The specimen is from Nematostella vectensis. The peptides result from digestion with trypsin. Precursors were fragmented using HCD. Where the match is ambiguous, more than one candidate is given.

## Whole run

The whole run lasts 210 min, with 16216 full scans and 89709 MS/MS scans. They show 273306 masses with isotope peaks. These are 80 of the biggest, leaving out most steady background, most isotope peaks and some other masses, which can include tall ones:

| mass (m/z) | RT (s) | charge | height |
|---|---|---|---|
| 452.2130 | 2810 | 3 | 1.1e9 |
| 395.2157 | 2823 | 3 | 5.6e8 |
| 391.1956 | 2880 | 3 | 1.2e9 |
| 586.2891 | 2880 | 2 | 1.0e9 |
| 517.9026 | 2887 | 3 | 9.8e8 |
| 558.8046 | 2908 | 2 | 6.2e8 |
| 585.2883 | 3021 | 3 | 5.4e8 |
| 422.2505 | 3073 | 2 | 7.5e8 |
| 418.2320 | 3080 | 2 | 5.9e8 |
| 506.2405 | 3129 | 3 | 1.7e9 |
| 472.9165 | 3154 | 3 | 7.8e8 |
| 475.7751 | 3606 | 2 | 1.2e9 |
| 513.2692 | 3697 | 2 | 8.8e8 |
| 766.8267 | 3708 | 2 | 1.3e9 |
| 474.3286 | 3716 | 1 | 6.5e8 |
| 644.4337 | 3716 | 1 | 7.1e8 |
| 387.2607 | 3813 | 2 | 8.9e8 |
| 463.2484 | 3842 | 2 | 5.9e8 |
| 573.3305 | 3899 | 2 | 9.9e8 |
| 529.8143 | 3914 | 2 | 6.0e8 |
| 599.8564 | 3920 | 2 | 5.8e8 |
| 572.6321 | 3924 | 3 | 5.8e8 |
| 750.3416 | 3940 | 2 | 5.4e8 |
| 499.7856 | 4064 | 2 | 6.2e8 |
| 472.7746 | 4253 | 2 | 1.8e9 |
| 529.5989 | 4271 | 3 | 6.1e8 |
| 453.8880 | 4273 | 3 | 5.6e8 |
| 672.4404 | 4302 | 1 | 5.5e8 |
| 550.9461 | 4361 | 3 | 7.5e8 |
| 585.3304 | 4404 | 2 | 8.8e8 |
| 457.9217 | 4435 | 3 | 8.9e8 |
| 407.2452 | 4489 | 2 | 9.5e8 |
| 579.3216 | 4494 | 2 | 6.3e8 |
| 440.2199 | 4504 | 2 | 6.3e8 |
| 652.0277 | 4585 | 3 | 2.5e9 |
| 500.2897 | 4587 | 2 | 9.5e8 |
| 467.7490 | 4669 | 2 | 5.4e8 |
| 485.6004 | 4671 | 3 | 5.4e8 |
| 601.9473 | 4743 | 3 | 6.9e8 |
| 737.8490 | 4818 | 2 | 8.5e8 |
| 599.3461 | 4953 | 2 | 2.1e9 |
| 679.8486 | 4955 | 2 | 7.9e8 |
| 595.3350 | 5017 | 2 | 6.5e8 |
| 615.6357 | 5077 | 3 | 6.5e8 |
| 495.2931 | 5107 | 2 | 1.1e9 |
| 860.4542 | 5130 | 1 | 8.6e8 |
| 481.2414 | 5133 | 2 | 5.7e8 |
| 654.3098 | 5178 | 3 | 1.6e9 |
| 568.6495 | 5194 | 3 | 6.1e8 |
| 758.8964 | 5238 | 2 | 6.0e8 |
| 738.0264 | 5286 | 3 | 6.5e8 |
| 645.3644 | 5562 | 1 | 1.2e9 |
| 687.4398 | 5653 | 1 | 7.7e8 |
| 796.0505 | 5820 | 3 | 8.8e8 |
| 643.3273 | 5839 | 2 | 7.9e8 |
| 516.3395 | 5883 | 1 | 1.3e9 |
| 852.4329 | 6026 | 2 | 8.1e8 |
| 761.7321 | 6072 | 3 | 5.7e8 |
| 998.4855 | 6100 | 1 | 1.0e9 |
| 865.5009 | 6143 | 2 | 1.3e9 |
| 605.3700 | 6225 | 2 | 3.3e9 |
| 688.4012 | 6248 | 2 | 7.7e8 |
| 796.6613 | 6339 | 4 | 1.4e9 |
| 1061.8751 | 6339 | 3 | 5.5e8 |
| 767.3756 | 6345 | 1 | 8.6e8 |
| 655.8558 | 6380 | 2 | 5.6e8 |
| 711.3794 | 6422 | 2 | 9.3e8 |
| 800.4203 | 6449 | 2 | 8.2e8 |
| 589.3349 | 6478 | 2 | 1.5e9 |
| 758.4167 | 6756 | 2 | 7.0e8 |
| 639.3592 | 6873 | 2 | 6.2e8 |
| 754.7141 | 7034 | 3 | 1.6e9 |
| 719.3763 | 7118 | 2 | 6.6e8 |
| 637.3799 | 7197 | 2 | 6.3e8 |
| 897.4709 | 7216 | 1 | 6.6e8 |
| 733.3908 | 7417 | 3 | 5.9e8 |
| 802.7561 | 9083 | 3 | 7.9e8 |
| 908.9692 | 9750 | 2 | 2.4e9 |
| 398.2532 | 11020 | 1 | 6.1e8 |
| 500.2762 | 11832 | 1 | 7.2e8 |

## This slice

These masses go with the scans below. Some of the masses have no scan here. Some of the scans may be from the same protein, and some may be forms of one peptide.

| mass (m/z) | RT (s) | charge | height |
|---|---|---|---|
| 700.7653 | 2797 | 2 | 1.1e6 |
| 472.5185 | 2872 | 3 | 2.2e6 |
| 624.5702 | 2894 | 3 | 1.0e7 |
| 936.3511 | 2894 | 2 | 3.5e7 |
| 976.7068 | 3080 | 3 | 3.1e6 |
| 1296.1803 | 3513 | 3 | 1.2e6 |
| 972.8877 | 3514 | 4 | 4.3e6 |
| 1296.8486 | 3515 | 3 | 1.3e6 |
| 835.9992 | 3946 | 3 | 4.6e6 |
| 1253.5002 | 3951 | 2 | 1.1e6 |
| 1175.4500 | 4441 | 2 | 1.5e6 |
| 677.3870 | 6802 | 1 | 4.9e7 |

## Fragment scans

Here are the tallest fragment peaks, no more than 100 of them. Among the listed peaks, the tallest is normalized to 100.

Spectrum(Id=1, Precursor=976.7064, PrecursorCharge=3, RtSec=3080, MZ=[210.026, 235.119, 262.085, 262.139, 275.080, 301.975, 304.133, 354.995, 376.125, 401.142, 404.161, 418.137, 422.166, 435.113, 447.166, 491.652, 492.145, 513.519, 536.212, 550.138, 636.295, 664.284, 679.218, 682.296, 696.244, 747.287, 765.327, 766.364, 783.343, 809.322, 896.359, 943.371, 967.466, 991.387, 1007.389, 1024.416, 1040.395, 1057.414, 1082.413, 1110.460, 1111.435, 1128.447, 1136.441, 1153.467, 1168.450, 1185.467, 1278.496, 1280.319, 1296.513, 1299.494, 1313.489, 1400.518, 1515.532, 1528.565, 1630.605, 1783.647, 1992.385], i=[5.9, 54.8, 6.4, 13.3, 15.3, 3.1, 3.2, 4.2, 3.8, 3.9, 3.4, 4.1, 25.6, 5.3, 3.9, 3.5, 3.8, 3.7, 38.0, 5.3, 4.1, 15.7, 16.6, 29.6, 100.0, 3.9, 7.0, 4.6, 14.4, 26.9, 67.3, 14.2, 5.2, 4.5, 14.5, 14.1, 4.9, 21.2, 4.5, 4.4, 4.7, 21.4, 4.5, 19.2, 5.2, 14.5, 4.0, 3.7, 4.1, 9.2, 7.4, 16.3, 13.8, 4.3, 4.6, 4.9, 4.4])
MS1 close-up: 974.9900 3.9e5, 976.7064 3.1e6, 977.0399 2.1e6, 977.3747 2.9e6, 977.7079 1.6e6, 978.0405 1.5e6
Proposed peptide: HPSC(+57.02)SITC(+57.02)NAGNNDSC(+57.02)EQSIC(+57.02)NC(+57.02)DK
P(correct): 99%
From: Phospholipase A2-like central domain-containing protein (NEMVEDRAFT_v1g29089, A7RYD8)
What each peak is: 262.139 (y2 +DK), 422.166 (y3 +C(+57.02)), 536.212 (y4 +N), 696.244 (y5 +C(+57.02)), 809.322 (y6 +I), 896.359 (y7 +S), 1024.416 (y8 +Q), 1153.467 (y9 +E), 1313.489 (y10 +C(+57.02)), 1400.518 (y11 +S), 1515.532 (y12 +D), 235.119 (b2 +HP), 682.296 (b6), 783.343 (b7 +T), 943.371 (b8 +C(+57.02)), 1057.414 (b9 +N), 1128.447 (b10 +A), 1185.467 (b11 +G), 1528.565 (b14 +NND), 404.161 (y3-H2O), 679.218 (y5-NH3), 1007.389 (y8-NH3), 1136.441 (y9-NH3), 1783.647 (y15-NH3), 664.284 (b6-H2O), 765.327 (b7-H2O), 1040.395 (b9-NH3), 1111.435 (b10-NH3), 1168.450 (b11-NH3), 262.085 (int(TC(+57.02))), 275.080 (int(C(+57.02)N)), 376.125 (int(TC(+57.02)N)), 401.142 (int(GNND)), 418.137 (int(C(+57.02)EQ)), 435.113 (int(C(+57.02)NC(+57.02))), 447.166 (int(TC(+57.02)NA)), 550.138 (int(C(+57.02)NC(+57.02)D))

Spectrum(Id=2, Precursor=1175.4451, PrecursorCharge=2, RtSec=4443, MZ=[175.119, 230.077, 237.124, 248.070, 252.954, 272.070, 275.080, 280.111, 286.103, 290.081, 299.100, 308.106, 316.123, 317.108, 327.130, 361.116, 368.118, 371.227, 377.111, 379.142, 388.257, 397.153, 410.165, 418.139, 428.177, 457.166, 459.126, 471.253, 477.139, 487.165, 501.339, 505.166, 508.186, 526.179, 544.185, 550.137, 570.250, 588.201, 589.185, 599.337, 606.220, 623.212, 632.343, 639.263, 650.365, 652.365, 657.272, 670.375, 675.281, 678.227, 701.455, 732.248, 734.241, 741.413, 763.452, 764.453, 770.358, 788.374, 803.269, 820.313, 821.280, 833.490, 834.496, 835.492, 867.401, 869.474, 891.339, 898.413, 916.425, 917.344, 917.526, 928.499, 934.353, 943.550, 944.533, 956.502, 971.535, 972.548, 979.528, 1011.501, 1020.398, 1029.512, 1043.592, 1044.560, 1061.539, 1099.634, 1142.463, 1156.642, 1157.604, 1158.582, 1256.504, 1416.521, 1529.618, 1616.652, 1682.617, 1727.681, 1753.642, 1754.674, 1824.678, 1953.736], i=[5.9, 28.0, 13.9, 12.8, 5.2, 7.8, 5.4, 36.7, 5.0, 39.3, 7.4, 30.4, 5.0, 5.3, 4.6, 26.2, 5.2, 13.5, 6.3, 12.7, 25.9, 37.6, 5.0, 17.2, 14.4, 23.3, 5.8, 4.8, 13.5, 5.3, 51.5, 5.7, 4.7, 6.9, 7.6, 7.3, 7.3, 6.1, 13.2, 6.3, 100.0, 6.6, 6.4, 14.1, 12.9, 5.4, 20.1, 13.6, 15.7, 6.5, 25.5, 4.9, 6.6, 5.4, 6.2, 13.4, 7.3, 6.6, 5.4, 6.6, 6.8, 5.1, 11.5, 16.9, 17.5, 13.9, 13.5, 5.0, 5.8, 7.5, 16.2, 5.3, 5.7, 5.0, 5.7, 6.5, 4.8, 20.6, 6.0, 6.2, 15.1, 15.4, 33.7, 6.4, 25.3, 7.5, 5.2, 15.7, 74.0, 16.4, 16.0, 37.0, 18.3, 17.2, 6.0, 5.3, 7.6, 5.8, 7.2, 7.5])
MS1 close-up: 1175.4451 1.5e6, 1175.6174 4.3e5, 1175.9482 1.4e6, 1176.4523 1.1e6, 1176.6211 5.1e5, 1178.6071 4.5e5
Proposed peptide: NDSC(+57.02)EQSIC(+57.02)NC(+57.02)DKAAAEC(+57.02)FA
P(correct): 99%
From: Phospholipase A2-like central domain-containing protein (NEMVEDRAFT_v1g29089, A7RYD8)
What each peak is: 237.124 (y2 +FA), 397.153 (y3 +C(+57.02)), 867.401 (y8), 1142.463 (y10 +C(+57.02)D), 1256.504 (y11 +N), 1416.521 (y12 +C(+57.02)), 1529.618 (y13 +I), 1616.652 (y14 +S), 230.077 (b2 +ND), 317.108 (b3 +S), 477.139 (b4 +C(+57.02)), 734.241 (b6 +EQ), 821.280 (b7 +S), 934.353 (b8 +I), 1682.617 (b14), 1753.642 (b15 +A), 1824.678 (b16 +A), 1953.736 (b17 +E), 379.142 (y3-H2O), 508.186 (y4-H2O), 1727.681 (y15-NH3), 299.100 (b3-H2O), 459.126 (b4-H2O), 803.269 (b7-H2O), 361.116 (int(AEC(+57.02))), 377.111 (int(SC(+57.02)E)), 418.139 (int(C(+57.02)EQ)), 550.137 (int(C(+57.02)NC(+57.02)D))

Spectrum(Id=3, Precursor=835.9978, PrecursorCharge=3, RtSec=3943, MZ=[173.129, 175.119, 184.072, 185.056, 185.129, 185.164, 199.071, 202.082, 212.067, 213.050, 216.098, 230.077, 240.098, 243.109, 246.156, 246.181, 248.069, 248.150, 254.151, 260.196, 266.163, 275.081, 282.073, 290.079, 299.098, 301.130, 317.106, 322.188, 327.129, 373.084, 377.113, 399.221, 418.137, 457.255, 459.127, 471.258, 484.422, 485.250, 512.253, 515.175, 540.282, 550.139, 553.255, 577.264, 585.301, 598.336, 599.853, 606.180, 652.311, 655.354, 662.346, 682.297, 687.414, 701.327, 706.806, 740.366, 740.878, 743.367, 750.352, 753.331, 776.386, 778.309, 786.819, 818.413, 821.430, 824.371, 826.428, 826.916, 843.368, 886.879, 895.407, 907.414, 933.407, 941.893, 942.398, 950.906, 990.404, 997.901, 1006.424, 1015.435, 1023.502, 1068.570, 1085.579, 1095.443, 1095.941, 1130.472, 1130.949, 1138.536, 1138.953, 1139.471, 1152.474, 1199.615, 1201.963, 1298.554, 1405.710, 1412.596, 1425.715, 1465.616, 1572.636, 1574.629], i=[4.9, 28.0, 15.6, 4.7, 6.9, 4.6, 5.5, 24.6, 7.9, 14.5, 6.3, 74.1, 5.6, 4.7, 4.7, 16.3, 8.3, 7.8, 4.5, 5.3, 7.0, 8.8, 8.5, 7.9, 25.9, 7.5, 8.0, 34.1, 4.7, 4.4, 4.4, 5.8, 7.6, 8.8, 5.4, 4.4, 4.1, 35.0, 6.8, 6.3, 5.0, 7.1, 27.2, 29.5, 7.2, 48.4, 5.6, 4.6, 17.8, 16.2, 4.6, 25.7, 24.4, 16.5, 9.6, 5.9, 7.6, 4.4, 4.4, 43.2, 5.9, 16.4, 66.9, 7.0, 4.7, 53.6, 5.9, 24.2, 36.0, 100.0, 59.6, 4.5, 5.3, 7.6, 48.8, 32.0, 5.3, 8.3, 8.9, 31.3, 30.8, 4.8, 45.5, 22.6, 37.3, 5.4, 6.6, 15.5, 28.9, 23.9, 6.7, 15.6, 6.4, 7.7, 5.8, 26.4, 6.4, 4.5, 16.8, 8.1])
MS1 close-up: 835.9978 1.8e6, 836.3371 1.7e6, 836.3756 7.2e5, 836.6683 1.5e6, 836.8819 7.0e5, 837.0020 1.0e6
Relative to scan 2, the neutral mass is about 156.10 Da heavier. The peaks in common include scan 2's b2 and b3. Moved by the same mass: that scan's y3 to 553.255 (y4 here), y8 to 1023.502 (y9 here), y10 to 1298.554 (y11 here), y11 to 1412.596 (y12 here), y12 to 1572.636 (y13 here).
Proposed peptide: NDSC(+57.02)EQSIC(+57.02)NC(+57.02)DKAAAEC(+57.02)FAR
P(correct): 99%
From: Phospholipase A2-like central domain-containing protein (NEMVEDRAFT_v1g29089, A7RYD8)
What each peak is: 175.119 (y1 +R), 246.156 (y2 +A), 553.255 (y4 +C(+57.02)F), 682.297 (y5 +E), 753.331 (y6 +A), 824.371 (y7 +A), 895.407 (y8 +A), 1023.502 (y9 +K), 512.253 (y9^2), 1138.536 (y10 +D), 1298.554 (y11 +C(+57.02)), 1412.596 (y12 +N), 706.806 (y12^2), 1572.636 (y13 +C(+57.02)), 786.819 (y13^2), 843.368 (y14^2 +I), 886.879 (y15^2 +S), 950.906 (y16^2 +Q), 1015.435 (y17^2 +E), 1095.443 (y18^2 +C(+57.02)), 1138.953 (y19^2 +S), 230.077 (b2 +ND), 317.106 (b3 +S), 606.180 (b5 +C(+57.02)E), 778.309 (y13-NH3^2), 941.893 (y16-H2O^2), 942.398 (y16-NH3^2), 1006.424 (y17-H2O^2), 212.067 (b2-H2O), 213.050 (b2-NH3), 299.098 (b3-H2O), 459.127 (b4-H2O), 202.082 (a2), 216.098 (int(QS)), 248.069 (int(SC(+57.02))), 275.081 (int(C(+57.02)N)), 290.079 (int(C(+57.02)E)), 377.113 (int(SC(+57.02)E)), 418.137 (int(C(+57.02)EQ)), 550.139 (int(C(+57.02)NC(+57.02)D)), 1095.941 (y18^2 isotope)

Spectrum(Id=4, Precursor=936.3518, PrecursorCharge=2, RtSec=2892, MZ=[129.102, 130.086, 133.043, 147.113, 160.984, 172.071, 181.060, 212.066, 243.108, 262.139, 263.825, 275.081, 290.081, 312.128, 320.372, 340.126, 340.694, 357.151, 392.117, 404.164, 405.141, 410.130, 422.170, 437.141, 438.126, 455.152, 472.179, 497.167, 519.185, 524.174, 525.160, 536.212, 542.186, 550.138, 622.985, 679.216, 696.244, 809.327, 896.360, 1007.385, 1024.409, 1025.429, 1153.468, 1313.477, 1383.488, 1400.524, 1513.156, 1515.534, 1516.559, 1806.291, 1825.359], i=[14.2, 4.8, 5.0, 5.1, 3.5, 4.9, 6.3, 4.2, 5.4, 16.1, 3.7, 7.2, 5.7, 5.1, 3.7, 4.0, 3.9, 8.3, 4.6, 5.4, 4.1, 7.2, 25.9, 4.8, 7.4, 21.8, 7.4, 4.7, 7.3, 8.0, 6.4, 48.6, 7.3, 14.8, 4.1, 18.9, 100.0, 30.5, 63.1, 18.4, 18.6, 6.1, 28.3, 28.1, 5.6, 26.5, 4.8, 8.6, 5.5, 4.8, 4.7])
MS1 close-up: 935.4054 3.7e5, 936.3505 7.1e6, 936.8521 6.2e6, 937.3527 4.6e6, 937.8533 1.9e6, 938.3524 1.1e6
Relative to scan 1, the neutral mass is about 1056.41 Da lighter. Shared peaks include scan 1's y5, y6, y7, y8, y9, y10, y11 and y12.
Proposed peptide: AGNNDSC(+57.02)EQSIC(+57.02)NC(+57.02)DK
P(correct): 99%
From: Phospholipase A2-like central domain-containing protein (NEMVEDRAFT_v1g29089, A7RYD8)
What each peak is: 147.113 (y1 +K), 262.139 (y2 +D), 422.170 (y3 +C(+57.02)), 536.212 (y4 +N), 696.244 (y5 +C(+57.02)), 809.327 (y6 +I), 896.360 (y7 +S), 1024.409 (y8 +Q), 1153.468 (y9 +E), 1313.477 (y10 +C(+57.02)), 1400.524 (y11 +S), 1515.534 (y12 +D), 243.108 (b3 +AGN), 357.151 (b4 +N), 472.179 (b5 +D), 129.102 (y1-H2O), 130.086 (y1-NH3), 404.164 (y3-H2O), 405.141 (y3-NH3), 519.185 (y4-NH3), 679.216 (y5-NH3), 1007.385 (y8-NH3), 1383.488 (y11-NH3), 340.126 (b4-NH3), 455.152 (b5-NH3), 542.186 (b6-NH3), 172.071 (int(GN)), 275.081 (int(C(+57.02)N)), 290.081 (int(C(+57.02)E)), 550.138 (int(C(+57.02)NC(+57.02)D)), 133.043 (immonium C(cam))

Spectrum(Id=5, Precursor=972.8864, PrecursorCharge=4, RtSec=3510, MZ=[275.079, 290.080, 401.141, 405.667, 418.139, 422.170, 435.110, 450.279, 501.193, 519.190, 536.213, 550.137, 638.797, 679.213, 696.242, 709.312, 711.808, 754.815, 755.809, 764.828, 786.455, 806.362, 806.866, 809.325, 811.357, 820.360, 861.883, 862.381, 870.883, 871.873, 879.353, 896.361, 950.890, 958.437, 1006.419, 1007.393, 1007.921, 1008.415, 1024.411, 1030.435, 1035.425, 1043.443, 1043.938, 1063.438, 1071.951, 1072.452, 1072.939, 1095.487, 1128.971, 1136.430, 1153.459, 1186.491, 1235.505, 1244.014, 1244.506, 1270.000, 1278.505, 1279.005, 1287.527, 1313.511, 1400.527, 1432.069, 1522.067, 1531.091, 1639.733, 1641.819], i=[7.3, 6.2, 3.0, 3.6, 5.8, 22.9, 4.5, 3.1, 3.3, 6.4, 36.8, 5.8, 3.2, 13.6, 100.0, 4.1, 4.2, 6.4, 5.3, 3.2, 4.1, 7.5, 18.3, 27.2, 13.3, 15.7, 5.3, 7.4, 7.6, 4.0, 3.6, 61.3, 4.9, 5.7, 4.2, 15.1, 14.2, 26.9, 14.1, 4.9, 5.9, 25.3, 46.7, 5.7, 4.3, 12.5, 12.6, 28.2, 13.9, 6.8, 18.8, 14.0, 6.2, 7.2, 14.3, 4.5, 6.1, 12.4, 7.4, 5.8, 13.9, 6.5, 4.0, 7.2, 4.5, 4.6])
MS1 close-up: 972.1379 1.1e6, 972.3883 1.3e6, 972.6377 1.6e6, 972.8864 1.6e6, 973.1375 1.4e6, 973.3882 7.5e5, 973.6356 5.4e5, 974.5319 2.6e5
Proposed peptide: YSYSVSDRHPSC(+57.02)SITC(+57.02)NAGNN(+0.98)DSC(+57.02)EQSIC(+57.02)NC(+57.02)DK via the M+2 peak
P(correct): 75%
Could also be: YSYSVSDRHPSC(+57.02)SITC(+57.02)NAGN(+0.98)NDSC(+57.02)EQSIC(+57.02)NC(+57.02)DK via the M+2 peak - 10%
From: Phospholipase A2-like central domain-containing protein (NEMVEDRAFT_v1g29089, A7RYD8)
What each peak is (top candidate): 422.170 (y3 +C(+57.02)DK), 536.213 (y4 +N), 696.242 (y5 +C(+57.02)), 809.325 (y6 +I), 896.361 (y7 +S), 1024.411 (y8 +Q), 1153.459 (y9 +E), 1313.511 (y10 +C(+57.02)), 1400.527 (y11 +S), 501.193 (b4), 958.437 (b8), 1095.487 (b9 +H), 1639.733 (b14), 820.360 (b14^2), 870.883 (b15^2 +T), 950.890 (b16^2 +C(+57.02)), 1007.921 (b17^2 +N), 1043.443 (b18^2 +A), 1071.951 (b19^2 +G), 1128.971 (b20^2 +N), 1186.491 (b21^2 +N(+0.98)), 1244.014 (b22^2 +D), 1287.527 (b23^2 +S), 1432.069 (b25^2 +C(+57.02)E), 519.190 (y4-NH3), 679.213 (y5-NH3), 1006.419 (y8-H2O), 1007.393 (y8-NH3), 1136.430 (y9-NH3), 754.815 (b13-H2O^2), 811.357 (b14-H2O^2), 861.883 (b15-H2O^2), 862.381 (b15-NH3^2), 1063.438 (b19-NH3^2), 1235.505 (b22-NH3^2), 1278.505 (b23-H2O^2), 1279.005 (b23-NH3^2), 1531.091 (b27-NH3^2), 275.079 (int(C(+57.02)N)), 290.080 (int(C(+57.02)E)), 418.139 (int(C(+57.02)EQ)), 435.110 (int(C(+57.02)NC(+57.02))), 550.137 (int(C(+57.02)NC(+57.02)D)), 1008.415 (b17^2 isotope), 1043.938 (b18^2 isotope), 1072.452 (b19^2 isotope), 1244.506 (b22^2 isotope)

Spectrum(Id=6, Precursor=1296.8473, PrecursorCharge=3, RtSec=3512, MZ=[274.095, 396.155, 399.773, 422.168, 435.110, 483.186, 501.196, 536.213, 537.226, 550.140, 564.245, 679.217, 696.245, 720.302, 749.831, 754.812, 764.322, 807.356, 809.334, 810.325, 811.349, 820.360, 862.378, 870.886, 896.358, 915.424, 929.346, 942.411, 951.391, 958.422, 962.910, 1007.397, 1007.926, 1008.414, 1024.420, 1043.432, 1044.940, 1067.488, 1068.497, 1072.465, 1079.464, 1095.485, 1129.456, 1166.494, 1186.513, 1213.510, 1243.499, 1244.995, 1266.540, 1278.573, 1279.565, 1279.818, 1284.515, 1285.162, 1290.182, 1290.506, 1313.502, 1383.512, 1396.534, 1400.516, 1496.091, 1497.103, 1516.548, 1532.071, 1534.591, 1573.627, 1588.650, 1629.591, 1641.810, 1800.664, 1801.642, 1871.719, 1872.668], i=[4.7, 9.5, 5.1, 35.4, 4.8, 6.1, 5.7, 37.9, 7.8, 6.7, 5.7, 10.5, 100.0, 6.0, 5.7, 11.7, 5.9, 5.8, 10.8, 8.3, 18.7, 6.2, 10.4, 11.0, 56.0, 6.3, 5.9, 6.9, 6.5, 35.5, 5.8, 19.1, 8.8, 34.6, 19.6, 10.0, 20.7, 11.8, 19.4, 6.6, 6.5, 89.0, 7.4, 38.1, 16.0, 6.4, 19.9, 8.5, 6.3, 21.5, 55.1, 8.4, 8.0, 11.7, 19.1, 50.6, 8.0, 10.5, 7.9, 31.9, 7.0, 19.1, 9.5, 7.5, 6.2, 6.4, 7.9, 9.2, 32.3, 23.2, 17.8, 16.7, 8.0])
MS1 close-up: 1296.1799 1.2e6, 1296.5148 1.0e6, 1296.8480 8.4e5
Proposed peptide: YSYSVSDRHPSC(+57.02)SITC(+57.02)NAGN(+0.98)NDSC(+57.02)EQSIC(+57.02)NC(+57.02)DK via the M+2 peak
P(correct): 45%
Could also be: YSYSVSDRHPSC(+57.02)SITC(+57.02)NAGNNDSC(+57.02)EQSIC(+57.02)NC(+57.02)DK via the M+3 peak - 35%; YSYSVSDRHPSC(+57.02)SITC(+57.02)N(+0.98)AGNNDSC(+57.02)EQSIC(+57.02)NC(+57.02)DK via the M+2 peak - 5%
A deamidated peptide is hard to tell from a heavier isotope of the unmodified one.
From: Phospholipase A2-like central domain-containing protein (NEMVEDRAFT_v1g29089, A7RYD8)
What each peak is (top candidate): 422.168 (y3 +C(+57.02)DK), 536.213 (y4 +N), 696.245 (y5 +C(+57.02)), 809.334 (y6 +I), 896.358 (y7 +S), 1024.420 (y8 +Q), 1313.502 (y10 +C(+57.02)E), 1400.516 (y11 +S), 1629.591 (y13 +ND), 1801.642 (y15 +GN(+0.98)), 1872.668 (y16 +A), 1396.534 (y24^2), 501.196 (b4), 958.422 (b8), 1095.485 (b9 +H), 1279.565 (b11 +PS), 720.302 (b12^2 +C(+57.02)), 820.360 (b14^2 +SI), 870.886 (b15^2 +T), 1007.926 (b17^2 +C(+57.02)N), 1043.432 (b18^2 +A), 1129.456 (b20^2 +GN(+0.98)), 1496.091 (b26^2), 679.217 (y5-NH3), 1007.397 (y8-NH3), 1383.512 (y11-NH3), 1534.591 (y26-NH3^2), 396.155 (b3-H2O), 483.186 (b4-H2O), 754.812 (b13-H2O^2), 811.349 (b14-H2O^2), 862.378 (b15-NH3^2), 1067.488 (a9), 1290.182 (precursor-H2O^3), 1290.506 (precursor-NH3^3), 435.110 (int(C(+57.02)NC(+57.02))), 550.140 (int(C(+57.02)NC(+57.02)D)), 1068.497 (a9 isotope)

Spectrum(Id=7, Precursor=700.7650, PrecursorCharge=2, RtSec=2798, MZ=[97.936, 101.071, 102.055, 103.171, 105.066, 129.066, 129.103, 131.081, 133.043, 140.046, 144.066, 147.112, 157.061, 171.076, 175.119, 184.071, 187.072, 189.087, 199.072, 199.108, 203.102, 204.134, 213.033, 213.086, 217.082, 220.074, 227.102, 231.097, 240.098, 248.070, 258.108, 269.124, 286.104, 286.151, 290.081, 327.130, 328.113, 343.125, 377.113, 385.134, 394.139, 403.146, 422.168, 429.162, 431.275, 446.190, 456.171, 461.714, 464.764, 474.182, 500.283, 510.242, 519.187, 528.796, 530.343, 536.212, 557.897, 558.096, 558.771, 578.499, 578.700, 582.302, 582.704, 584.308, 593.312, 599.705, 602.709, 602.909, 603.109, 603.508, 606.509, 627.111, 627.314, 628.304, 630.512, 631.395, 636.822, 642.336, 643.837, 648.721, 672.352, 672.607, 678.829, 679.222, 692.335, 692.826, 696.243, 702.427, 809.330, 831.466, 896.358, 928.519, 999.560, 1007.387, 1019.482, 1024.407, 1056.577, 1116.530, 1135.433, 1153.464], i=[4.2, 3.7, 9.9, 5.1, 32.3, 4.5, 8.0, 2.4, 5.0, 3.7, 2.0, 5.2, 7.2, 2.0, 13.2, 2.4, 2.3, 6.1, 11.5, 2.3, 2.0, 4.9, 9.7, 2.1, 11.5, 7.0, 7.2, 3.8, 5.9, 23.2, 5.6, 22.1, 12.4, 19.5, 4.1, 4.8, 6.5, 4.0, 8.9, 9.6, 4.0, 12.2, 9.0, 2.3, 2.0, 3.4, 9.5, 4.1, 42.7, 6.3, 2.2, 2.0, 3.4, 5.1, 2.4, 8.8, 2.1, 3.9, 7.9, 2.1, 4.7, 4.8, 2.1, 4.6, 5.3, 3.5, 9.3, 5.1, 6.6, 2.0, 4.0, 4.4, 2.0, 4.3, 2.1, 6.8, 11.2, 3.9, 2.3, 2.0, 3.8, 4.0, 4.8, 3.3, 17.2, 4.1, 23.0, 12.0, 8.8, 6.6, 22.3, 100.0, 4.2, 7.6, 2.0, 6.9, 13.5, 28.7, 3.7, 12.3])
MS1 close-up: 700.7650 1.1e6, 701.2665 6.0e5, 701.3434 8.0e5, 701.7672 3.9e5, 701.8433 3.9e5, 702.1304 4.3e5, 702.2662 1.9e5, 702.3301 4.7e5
Relative to scan 4, the neutral mass is about 471.17 Da lighter. Shared peaks include scan 4's y1, y3, y4, y5, y6, y7, y8 and y9.
Proposed peptide: SC(+57.02)EQSIC(+57.02)NC(+57.02)DK
P(correct): 99%
From: Phospholipase A2-like central domain-containing protein (NEMVEDRAFT_v1g29089, A7RYD8)
What each peak is: 147.112 (y1 +K), 422.168 (y3 +C(+57.02)D), 536.212 (y4 +N), 696.243 (y5 +C(+57.02)), 809.330 (y6 +I), 896.358 (y7 +S), 1024.407 (y8 +Q), 1153.464 (y9 +E), 248.070 (b2 +SC(+57.02)), 377.113 (b3 +E), 129.103 (y1-H2O), 519.187 (y4-NH3), 679.222 (y5-NH3), 1007.387 (y8-NH3), 1135.433 (y9-H2O), 220.074 (a2), 101.071 (immonium Q), 102.055 (immonium E), 133.043 (immonium C(cam))

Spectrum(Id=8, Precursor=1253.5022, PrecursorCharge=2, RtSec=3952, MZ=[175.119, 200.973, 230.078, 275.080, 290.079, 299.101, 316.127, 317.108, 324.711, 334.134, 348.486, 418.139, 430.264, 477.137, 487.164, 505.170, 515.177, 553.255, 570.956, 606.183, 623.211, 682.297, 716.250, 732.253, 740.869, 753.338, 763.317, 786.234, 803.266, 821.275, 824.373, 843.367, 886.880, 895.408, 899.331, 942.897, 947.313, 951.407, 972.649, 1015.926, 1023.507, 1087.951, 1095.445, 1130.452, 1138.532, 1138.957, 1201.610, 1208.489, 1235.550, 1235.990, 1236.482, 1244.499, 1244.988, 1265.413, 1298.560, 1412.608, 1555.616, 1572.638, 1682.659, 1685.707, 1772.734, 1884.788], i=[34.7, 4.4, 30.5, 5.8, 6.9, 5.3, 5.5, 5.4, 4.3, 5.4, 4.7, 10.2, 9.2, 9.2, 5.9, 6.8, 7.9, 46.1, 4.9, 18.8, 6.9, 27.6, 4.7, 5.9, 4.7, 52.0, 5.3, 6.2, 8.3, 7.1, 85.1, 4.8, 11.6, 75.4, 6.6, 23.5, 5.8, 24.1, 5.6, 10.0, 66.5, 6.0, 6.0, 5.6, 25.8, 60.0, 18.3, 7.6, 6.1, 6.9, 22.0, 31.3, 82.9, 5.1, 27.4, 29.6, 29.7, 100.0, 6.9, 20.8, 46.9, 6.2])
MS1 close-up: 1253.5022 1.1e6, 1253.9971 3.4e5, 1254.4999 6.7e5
The same neutral mass as scan 3, in a different charge state and at about the same time. Shared peaks include that scan's y10, y11, y12, y13, y14^2, y15^2, y18^2 and y19^2.
Proposed peptide: NDSC(+57.02)EQSIC(+57.02)NC(+57.02)DKAAAEC(+57.02)FAR
P(correct): 99%
From: Phospholipase A2-like central domain-containing protein (NEMVEDRAFT_v1g29089, A7RYD8)
What each peak is: 175.119 (y1 +R), 553.255 (y4 +C(+57.02)FA), 682.297 (y5 +E), 753.338 (y6 +A), 824.373 (y7 +A), 895.408 (y8 +A), 1023.507 (y9 +K), 1138.532 (y10 +D), 1298.560 (y11 +C(+57.02)), 1412.608 (y12 +N), 1572.638 (y13 +C(+57.02)), 1685.707 (y14 +I), 843.367 (y14^2), 886.880 (y15^2 +S), 1095.445 (y18^2 +C(+57.02)EQ), 1138.957 (y19^2 +S), 230.078 (b2 +ND), 317.108 (b3 +S), 477.137 (b4 +C(+57.02)), 606.183 (b5 +E), 821.275 (b7 +QS), 1555.616 (y13-NH3), 1130.452 (y19-NH3^2), 299.101 (b3-H2O), 803.266 (b7-H2O), 1244.499 (precursor-H2O^2), 1244.988 (precursor-NH3^2), 275.080 (int(C(+57.02)N)), 290.079 (int(C(+57.02)E)), 418.139 (int(C(+57.02)EQ)), 505.170 (int(SC(+57.02)EQ))

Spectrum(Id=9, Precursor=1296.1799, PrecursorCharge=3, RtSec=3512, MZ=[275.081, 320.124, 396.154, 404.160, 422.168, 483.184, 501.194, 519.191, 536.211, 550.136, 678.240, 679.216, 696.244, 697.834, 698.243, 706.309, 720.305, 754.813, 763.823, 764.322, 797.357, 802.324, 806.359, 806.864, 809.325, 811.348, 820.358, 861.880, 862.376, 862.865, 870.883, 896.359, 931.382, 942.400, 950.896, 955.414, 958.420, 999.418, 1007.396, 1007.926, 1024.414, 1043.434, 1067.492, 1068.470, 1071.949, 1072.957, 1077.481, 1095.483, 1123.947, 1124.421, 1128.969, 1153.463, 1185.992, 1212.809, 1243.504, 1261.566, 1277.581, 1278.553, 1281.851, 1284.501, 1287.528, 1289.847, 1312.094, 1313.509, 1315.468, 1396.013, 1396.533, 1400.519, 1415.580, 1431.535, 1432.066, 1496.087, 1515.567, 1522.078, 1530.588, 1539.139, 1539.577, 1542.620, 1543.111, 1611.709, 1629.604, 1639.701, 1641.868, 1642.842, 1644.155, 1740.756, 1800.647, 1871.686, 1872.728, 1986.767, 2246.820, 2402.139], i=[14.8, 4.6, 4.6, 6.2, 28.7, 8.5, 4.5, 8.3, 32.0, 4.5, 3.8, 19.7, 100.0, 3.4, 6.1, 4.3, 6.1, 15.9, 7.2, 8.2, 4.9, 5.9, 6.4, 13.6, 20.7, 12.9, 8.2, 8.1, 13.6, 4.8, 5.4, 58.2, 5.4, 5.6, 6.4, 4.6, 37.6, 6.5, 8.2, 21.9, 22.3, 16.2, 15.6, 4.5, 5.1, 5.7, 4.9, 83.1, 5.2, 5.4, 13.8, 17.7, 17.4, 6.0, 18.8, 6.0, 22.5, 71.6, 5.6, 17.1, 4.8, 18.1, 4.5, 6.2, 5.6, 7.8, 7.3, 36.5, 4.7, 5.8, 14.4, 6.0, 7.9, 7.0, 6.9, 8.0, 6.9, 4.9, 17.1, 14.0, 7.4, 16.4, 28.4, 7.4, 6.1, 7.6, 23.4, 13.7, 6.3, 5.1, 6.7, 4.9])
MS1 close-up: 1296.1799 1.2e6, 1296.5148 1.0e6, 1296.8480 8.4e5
Proposed peptide: YSYSVSDRHPSC(+57.02)SITC(+57.02)NAGNNDSC(+57.02)EQSIC(+57.02)NC(+57.02)DK via the M+1 peak
P(correct): 99%
From: Phospholipase A2-like central domain-containing protein (NEMVEDRAFT_v1g29089, A7RYD8)
What each peak is: 422.168 (y3 +C(+57.02)DK), 536.211 (y4 +N), 696.244 (y5 +C(+57.02)), 809.325 (y6 +I), 896.359 (y7 +S), 1024.414 (y8 +Q), 1153.463 (y9 +E), 1313.509 (y10 +C(+57.02)), 1400.519 (y11 +S), 1515.567 (y12 +D), 1629.604 (y13 +N), 1800.647 (y15 +GN), 1871.686 (y16 +A), 2246.820 (y19 +TC(+57.02)N), 1396.013 (y24^2), 1542.620 (y26^2 +RH), 501.194 (b4), 802.324 (b7 +VSD), 958.420 (b8 +R), 1095.483 (b9 +H), 720.305 (b12^2 +PSC(+57.02)), 763.823 (b13^2 +S), 1639.701 (b14 +I), 820.358 (b14^2), 1740.756 (b15 +T), 870.883 (b15^2), 950.896 (b16^2 +C(+57.02)), 1007.926 (b17^2 +N), 1043.434 (b18^2 +A), 1071.949 (b19^2 +G), 1128.969 (b20^2 +N), 1185.992 (b21^2 +N), 1243.504 (b22^2 +D), 1431.535 (b25^2 +SC(+57.02)E), 404.160 (y3-H2O), 519.191 (y4-NH3), 678.240 (y5-H2O), 679.216 (y5-NH3), 1007.396 (y8-NH3), 396.154 (b3-H2O), 483.184 (b4-H2O), 1077.481 (b9-H2O), 1261.566 (b11-H2O), 754.813 (b13-H2O^2), 811.348 (b14-H2O^2), 861.880 (b15-H2O^2), 862.376 (b15-NH3^2), 942.400 (b16-NH3^2), 999.418 (b17-NH3^2), 1530.588 (b27-NH3^2), 1067.492 (a9), 1611.709 (a14), 1289.847 (precursor-H2O^3), 275.081 (int(C(+57.02)N)), 550.136 (int(C(+57.02)NC(+57.02)D)), 764.322 (b13^2 isotope), 1543.111 (y26^2 isotope)

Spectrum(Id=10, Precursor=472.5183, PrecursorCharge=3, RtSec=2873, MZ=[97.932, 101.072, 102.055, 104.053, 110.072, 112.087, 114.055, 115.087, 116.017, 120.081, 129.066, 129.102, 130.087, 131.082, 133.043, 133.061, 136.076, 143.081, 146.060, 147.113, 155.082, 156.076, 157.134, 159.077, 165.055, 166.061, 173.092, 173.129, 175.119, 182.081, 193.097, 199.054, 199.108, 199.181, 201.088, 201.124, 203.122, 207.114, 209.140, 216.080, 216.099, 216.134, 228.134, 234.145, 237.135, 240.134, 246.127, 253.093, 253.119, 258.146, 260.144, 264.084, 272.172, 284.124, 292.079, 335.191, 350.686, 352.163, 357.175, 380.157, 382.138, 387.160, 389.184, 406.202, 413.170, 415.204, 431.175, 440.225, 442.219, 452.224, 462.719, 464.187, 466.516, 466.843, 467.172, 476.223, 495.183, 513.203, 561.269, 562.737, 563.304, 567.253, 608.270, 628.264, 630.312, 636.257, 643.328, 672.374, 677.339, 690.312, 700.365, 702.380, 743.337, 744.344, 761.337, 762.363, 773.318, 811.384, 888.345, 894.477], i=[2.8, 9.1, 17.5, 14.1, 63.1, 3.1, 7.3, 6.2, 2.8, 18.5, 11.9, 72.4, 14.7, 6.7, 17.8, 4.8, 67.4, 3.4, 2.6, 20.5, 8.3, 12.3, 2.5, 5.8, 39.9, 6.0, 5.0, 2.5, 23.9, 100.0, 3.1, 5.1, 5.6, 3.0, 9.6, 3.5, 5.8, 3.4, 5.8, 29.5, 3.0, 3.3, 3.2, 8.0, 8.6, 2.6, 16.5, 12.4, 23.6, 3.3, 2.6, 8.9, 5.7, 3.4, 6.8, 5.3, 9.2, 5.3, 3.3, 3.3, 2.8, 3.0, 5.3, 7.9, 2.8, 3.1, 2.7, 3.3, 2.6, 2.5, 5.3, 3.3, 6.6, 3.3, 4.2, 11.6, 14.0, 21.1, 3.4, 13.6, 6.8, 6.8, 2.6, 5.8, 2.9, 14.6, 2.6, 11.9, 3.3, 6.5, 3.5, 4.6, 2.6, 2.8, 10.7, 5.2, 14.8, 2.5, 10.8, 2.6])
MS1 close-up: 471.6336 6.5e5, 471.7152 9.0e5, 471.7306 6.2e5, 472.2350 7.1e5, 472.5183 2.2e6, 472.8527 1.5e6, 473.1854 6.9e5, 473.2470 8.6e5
Proposed peptide: C(+57.02)MVHDHC(+57.02)WDR
P(correct): 99%
From: Phospholipase A2-like central domain-containing protein (NEMVEDRAFT_v1g29089, A7RYD8)
What each peak is: 175.119 (y1 +R), 476.223 (y3 +WD), 636.257 (y4 +C(+57.02)), 773.318 (y5 +H), 387.160 (y5^2), 888.345 (y6 +D), 513.203 (y7^2 +H), 562.737 (y8^2 +V), 628.264 (y9^2 +M), 292.079 (b2 +C(+57.02)M), 133.043 (a1), 264.084 (a2), 466.516 (precursor-H2O^3), 466.843 (precursor-NH3^3), 352.163 (int(VHD)), 104.053 (immonium M), 110.072 (immonium H), 112.087 (immonium R-NH3)

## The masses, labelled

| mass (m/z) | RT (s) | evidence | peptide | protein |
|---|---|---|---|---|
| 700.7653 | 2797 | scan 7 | SC(+57.02)EQSIC(+57.02)NC(+57.02)DK | Phospholipase A2-like central domain-containing protein (A7RYD8) |
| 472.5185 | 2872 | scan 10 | C(+57.02)MVHDHC(+57.02)WDR | Phospholipase A2-like central domain-containing protein (A7RYD8) |
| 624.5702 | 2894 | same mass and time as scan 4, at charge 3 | AGNNDSC(+57.02)EQSIC(+57.02)NC(+57.02)DK | Phospholipase A2-like central domain-containing protein (A7RYD8) |
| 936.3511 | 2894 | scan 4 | AGNNDSC(+57.02)EQSIC(+57.02)NC(+57.02)DK | Phospholipase A2-like central domain-containing protein (A7RYD8) |
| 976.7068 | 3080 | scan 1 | HPSC(+57.02)SITC(+57.02)NAGNNDSC(+57.02)EQSIC(+57.02)NC(+57.02)DK | Phospholipase A2-like central domain-containing protein (A7RYD8) |
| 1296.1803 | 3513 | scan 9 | YSYSVSDRHPSC(+57.02)SITC(+57.02)NAGNNDSC(+57.02)EQSIC(+57.02)NC(+57.02)DK via the M+1 peak | Phospholipase A2-like central domain-containing protein (A7RYD8) |
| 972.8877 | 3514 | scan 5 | YSYSVSDRHPSC(+57.02)SITC(+57.02)NAGNN(+0.98)DSC(+57.02)EQSIC(+57.02)NC(+57.02)DK via the M+2 peak (uncertain) | Phospholipase A2-like central domain-containing protein (A7RYD8) |
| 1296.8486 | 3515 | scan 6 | YSYSVSDRHPSC(+57.02)SITC(+57.02)NAGN(+0.98)NDSC(+57.02)EQSIC(+57.02)NC(+57.02)DK via the M+2 peak (uncertain) | Phospholipase A2-like central domain-containing protein (A7RYD8) |
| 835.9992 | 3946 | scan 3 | NDSC(+57.02)EQSIC(+57.02)NC(+57.02)DKAAAEC(+57.02)FAR | Phospholipase A2-like central domain-containing protein (A7RYD8) |
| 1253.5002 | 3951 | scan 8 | NDSC(+57.02)EQSIC(+57.02)NC(+57.02)DKAAAEC(+57.02)FAR | Phospholipase A2-like central domain-containing protein (A7RYD8) |
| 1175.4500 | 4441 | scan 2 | NDSC(+57.02)EQSIC(+57.02)NC(+57.02)DKAAAEC(+57.02)FA | Phospholipase A2-like central domain-containing protein (A7RYD8) |
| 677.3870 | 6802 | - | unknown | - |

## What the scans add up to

- Scans 1, 2, 3, 4, 5, 6, 7, 8, 9 and 10: 7 peptides of Phospholipase A2-like central domain-containing protein (NEMVEDRAFT_v1g29089, A7RYD8). These scans cover residues 40-49 and 60-100 of its 107 residues.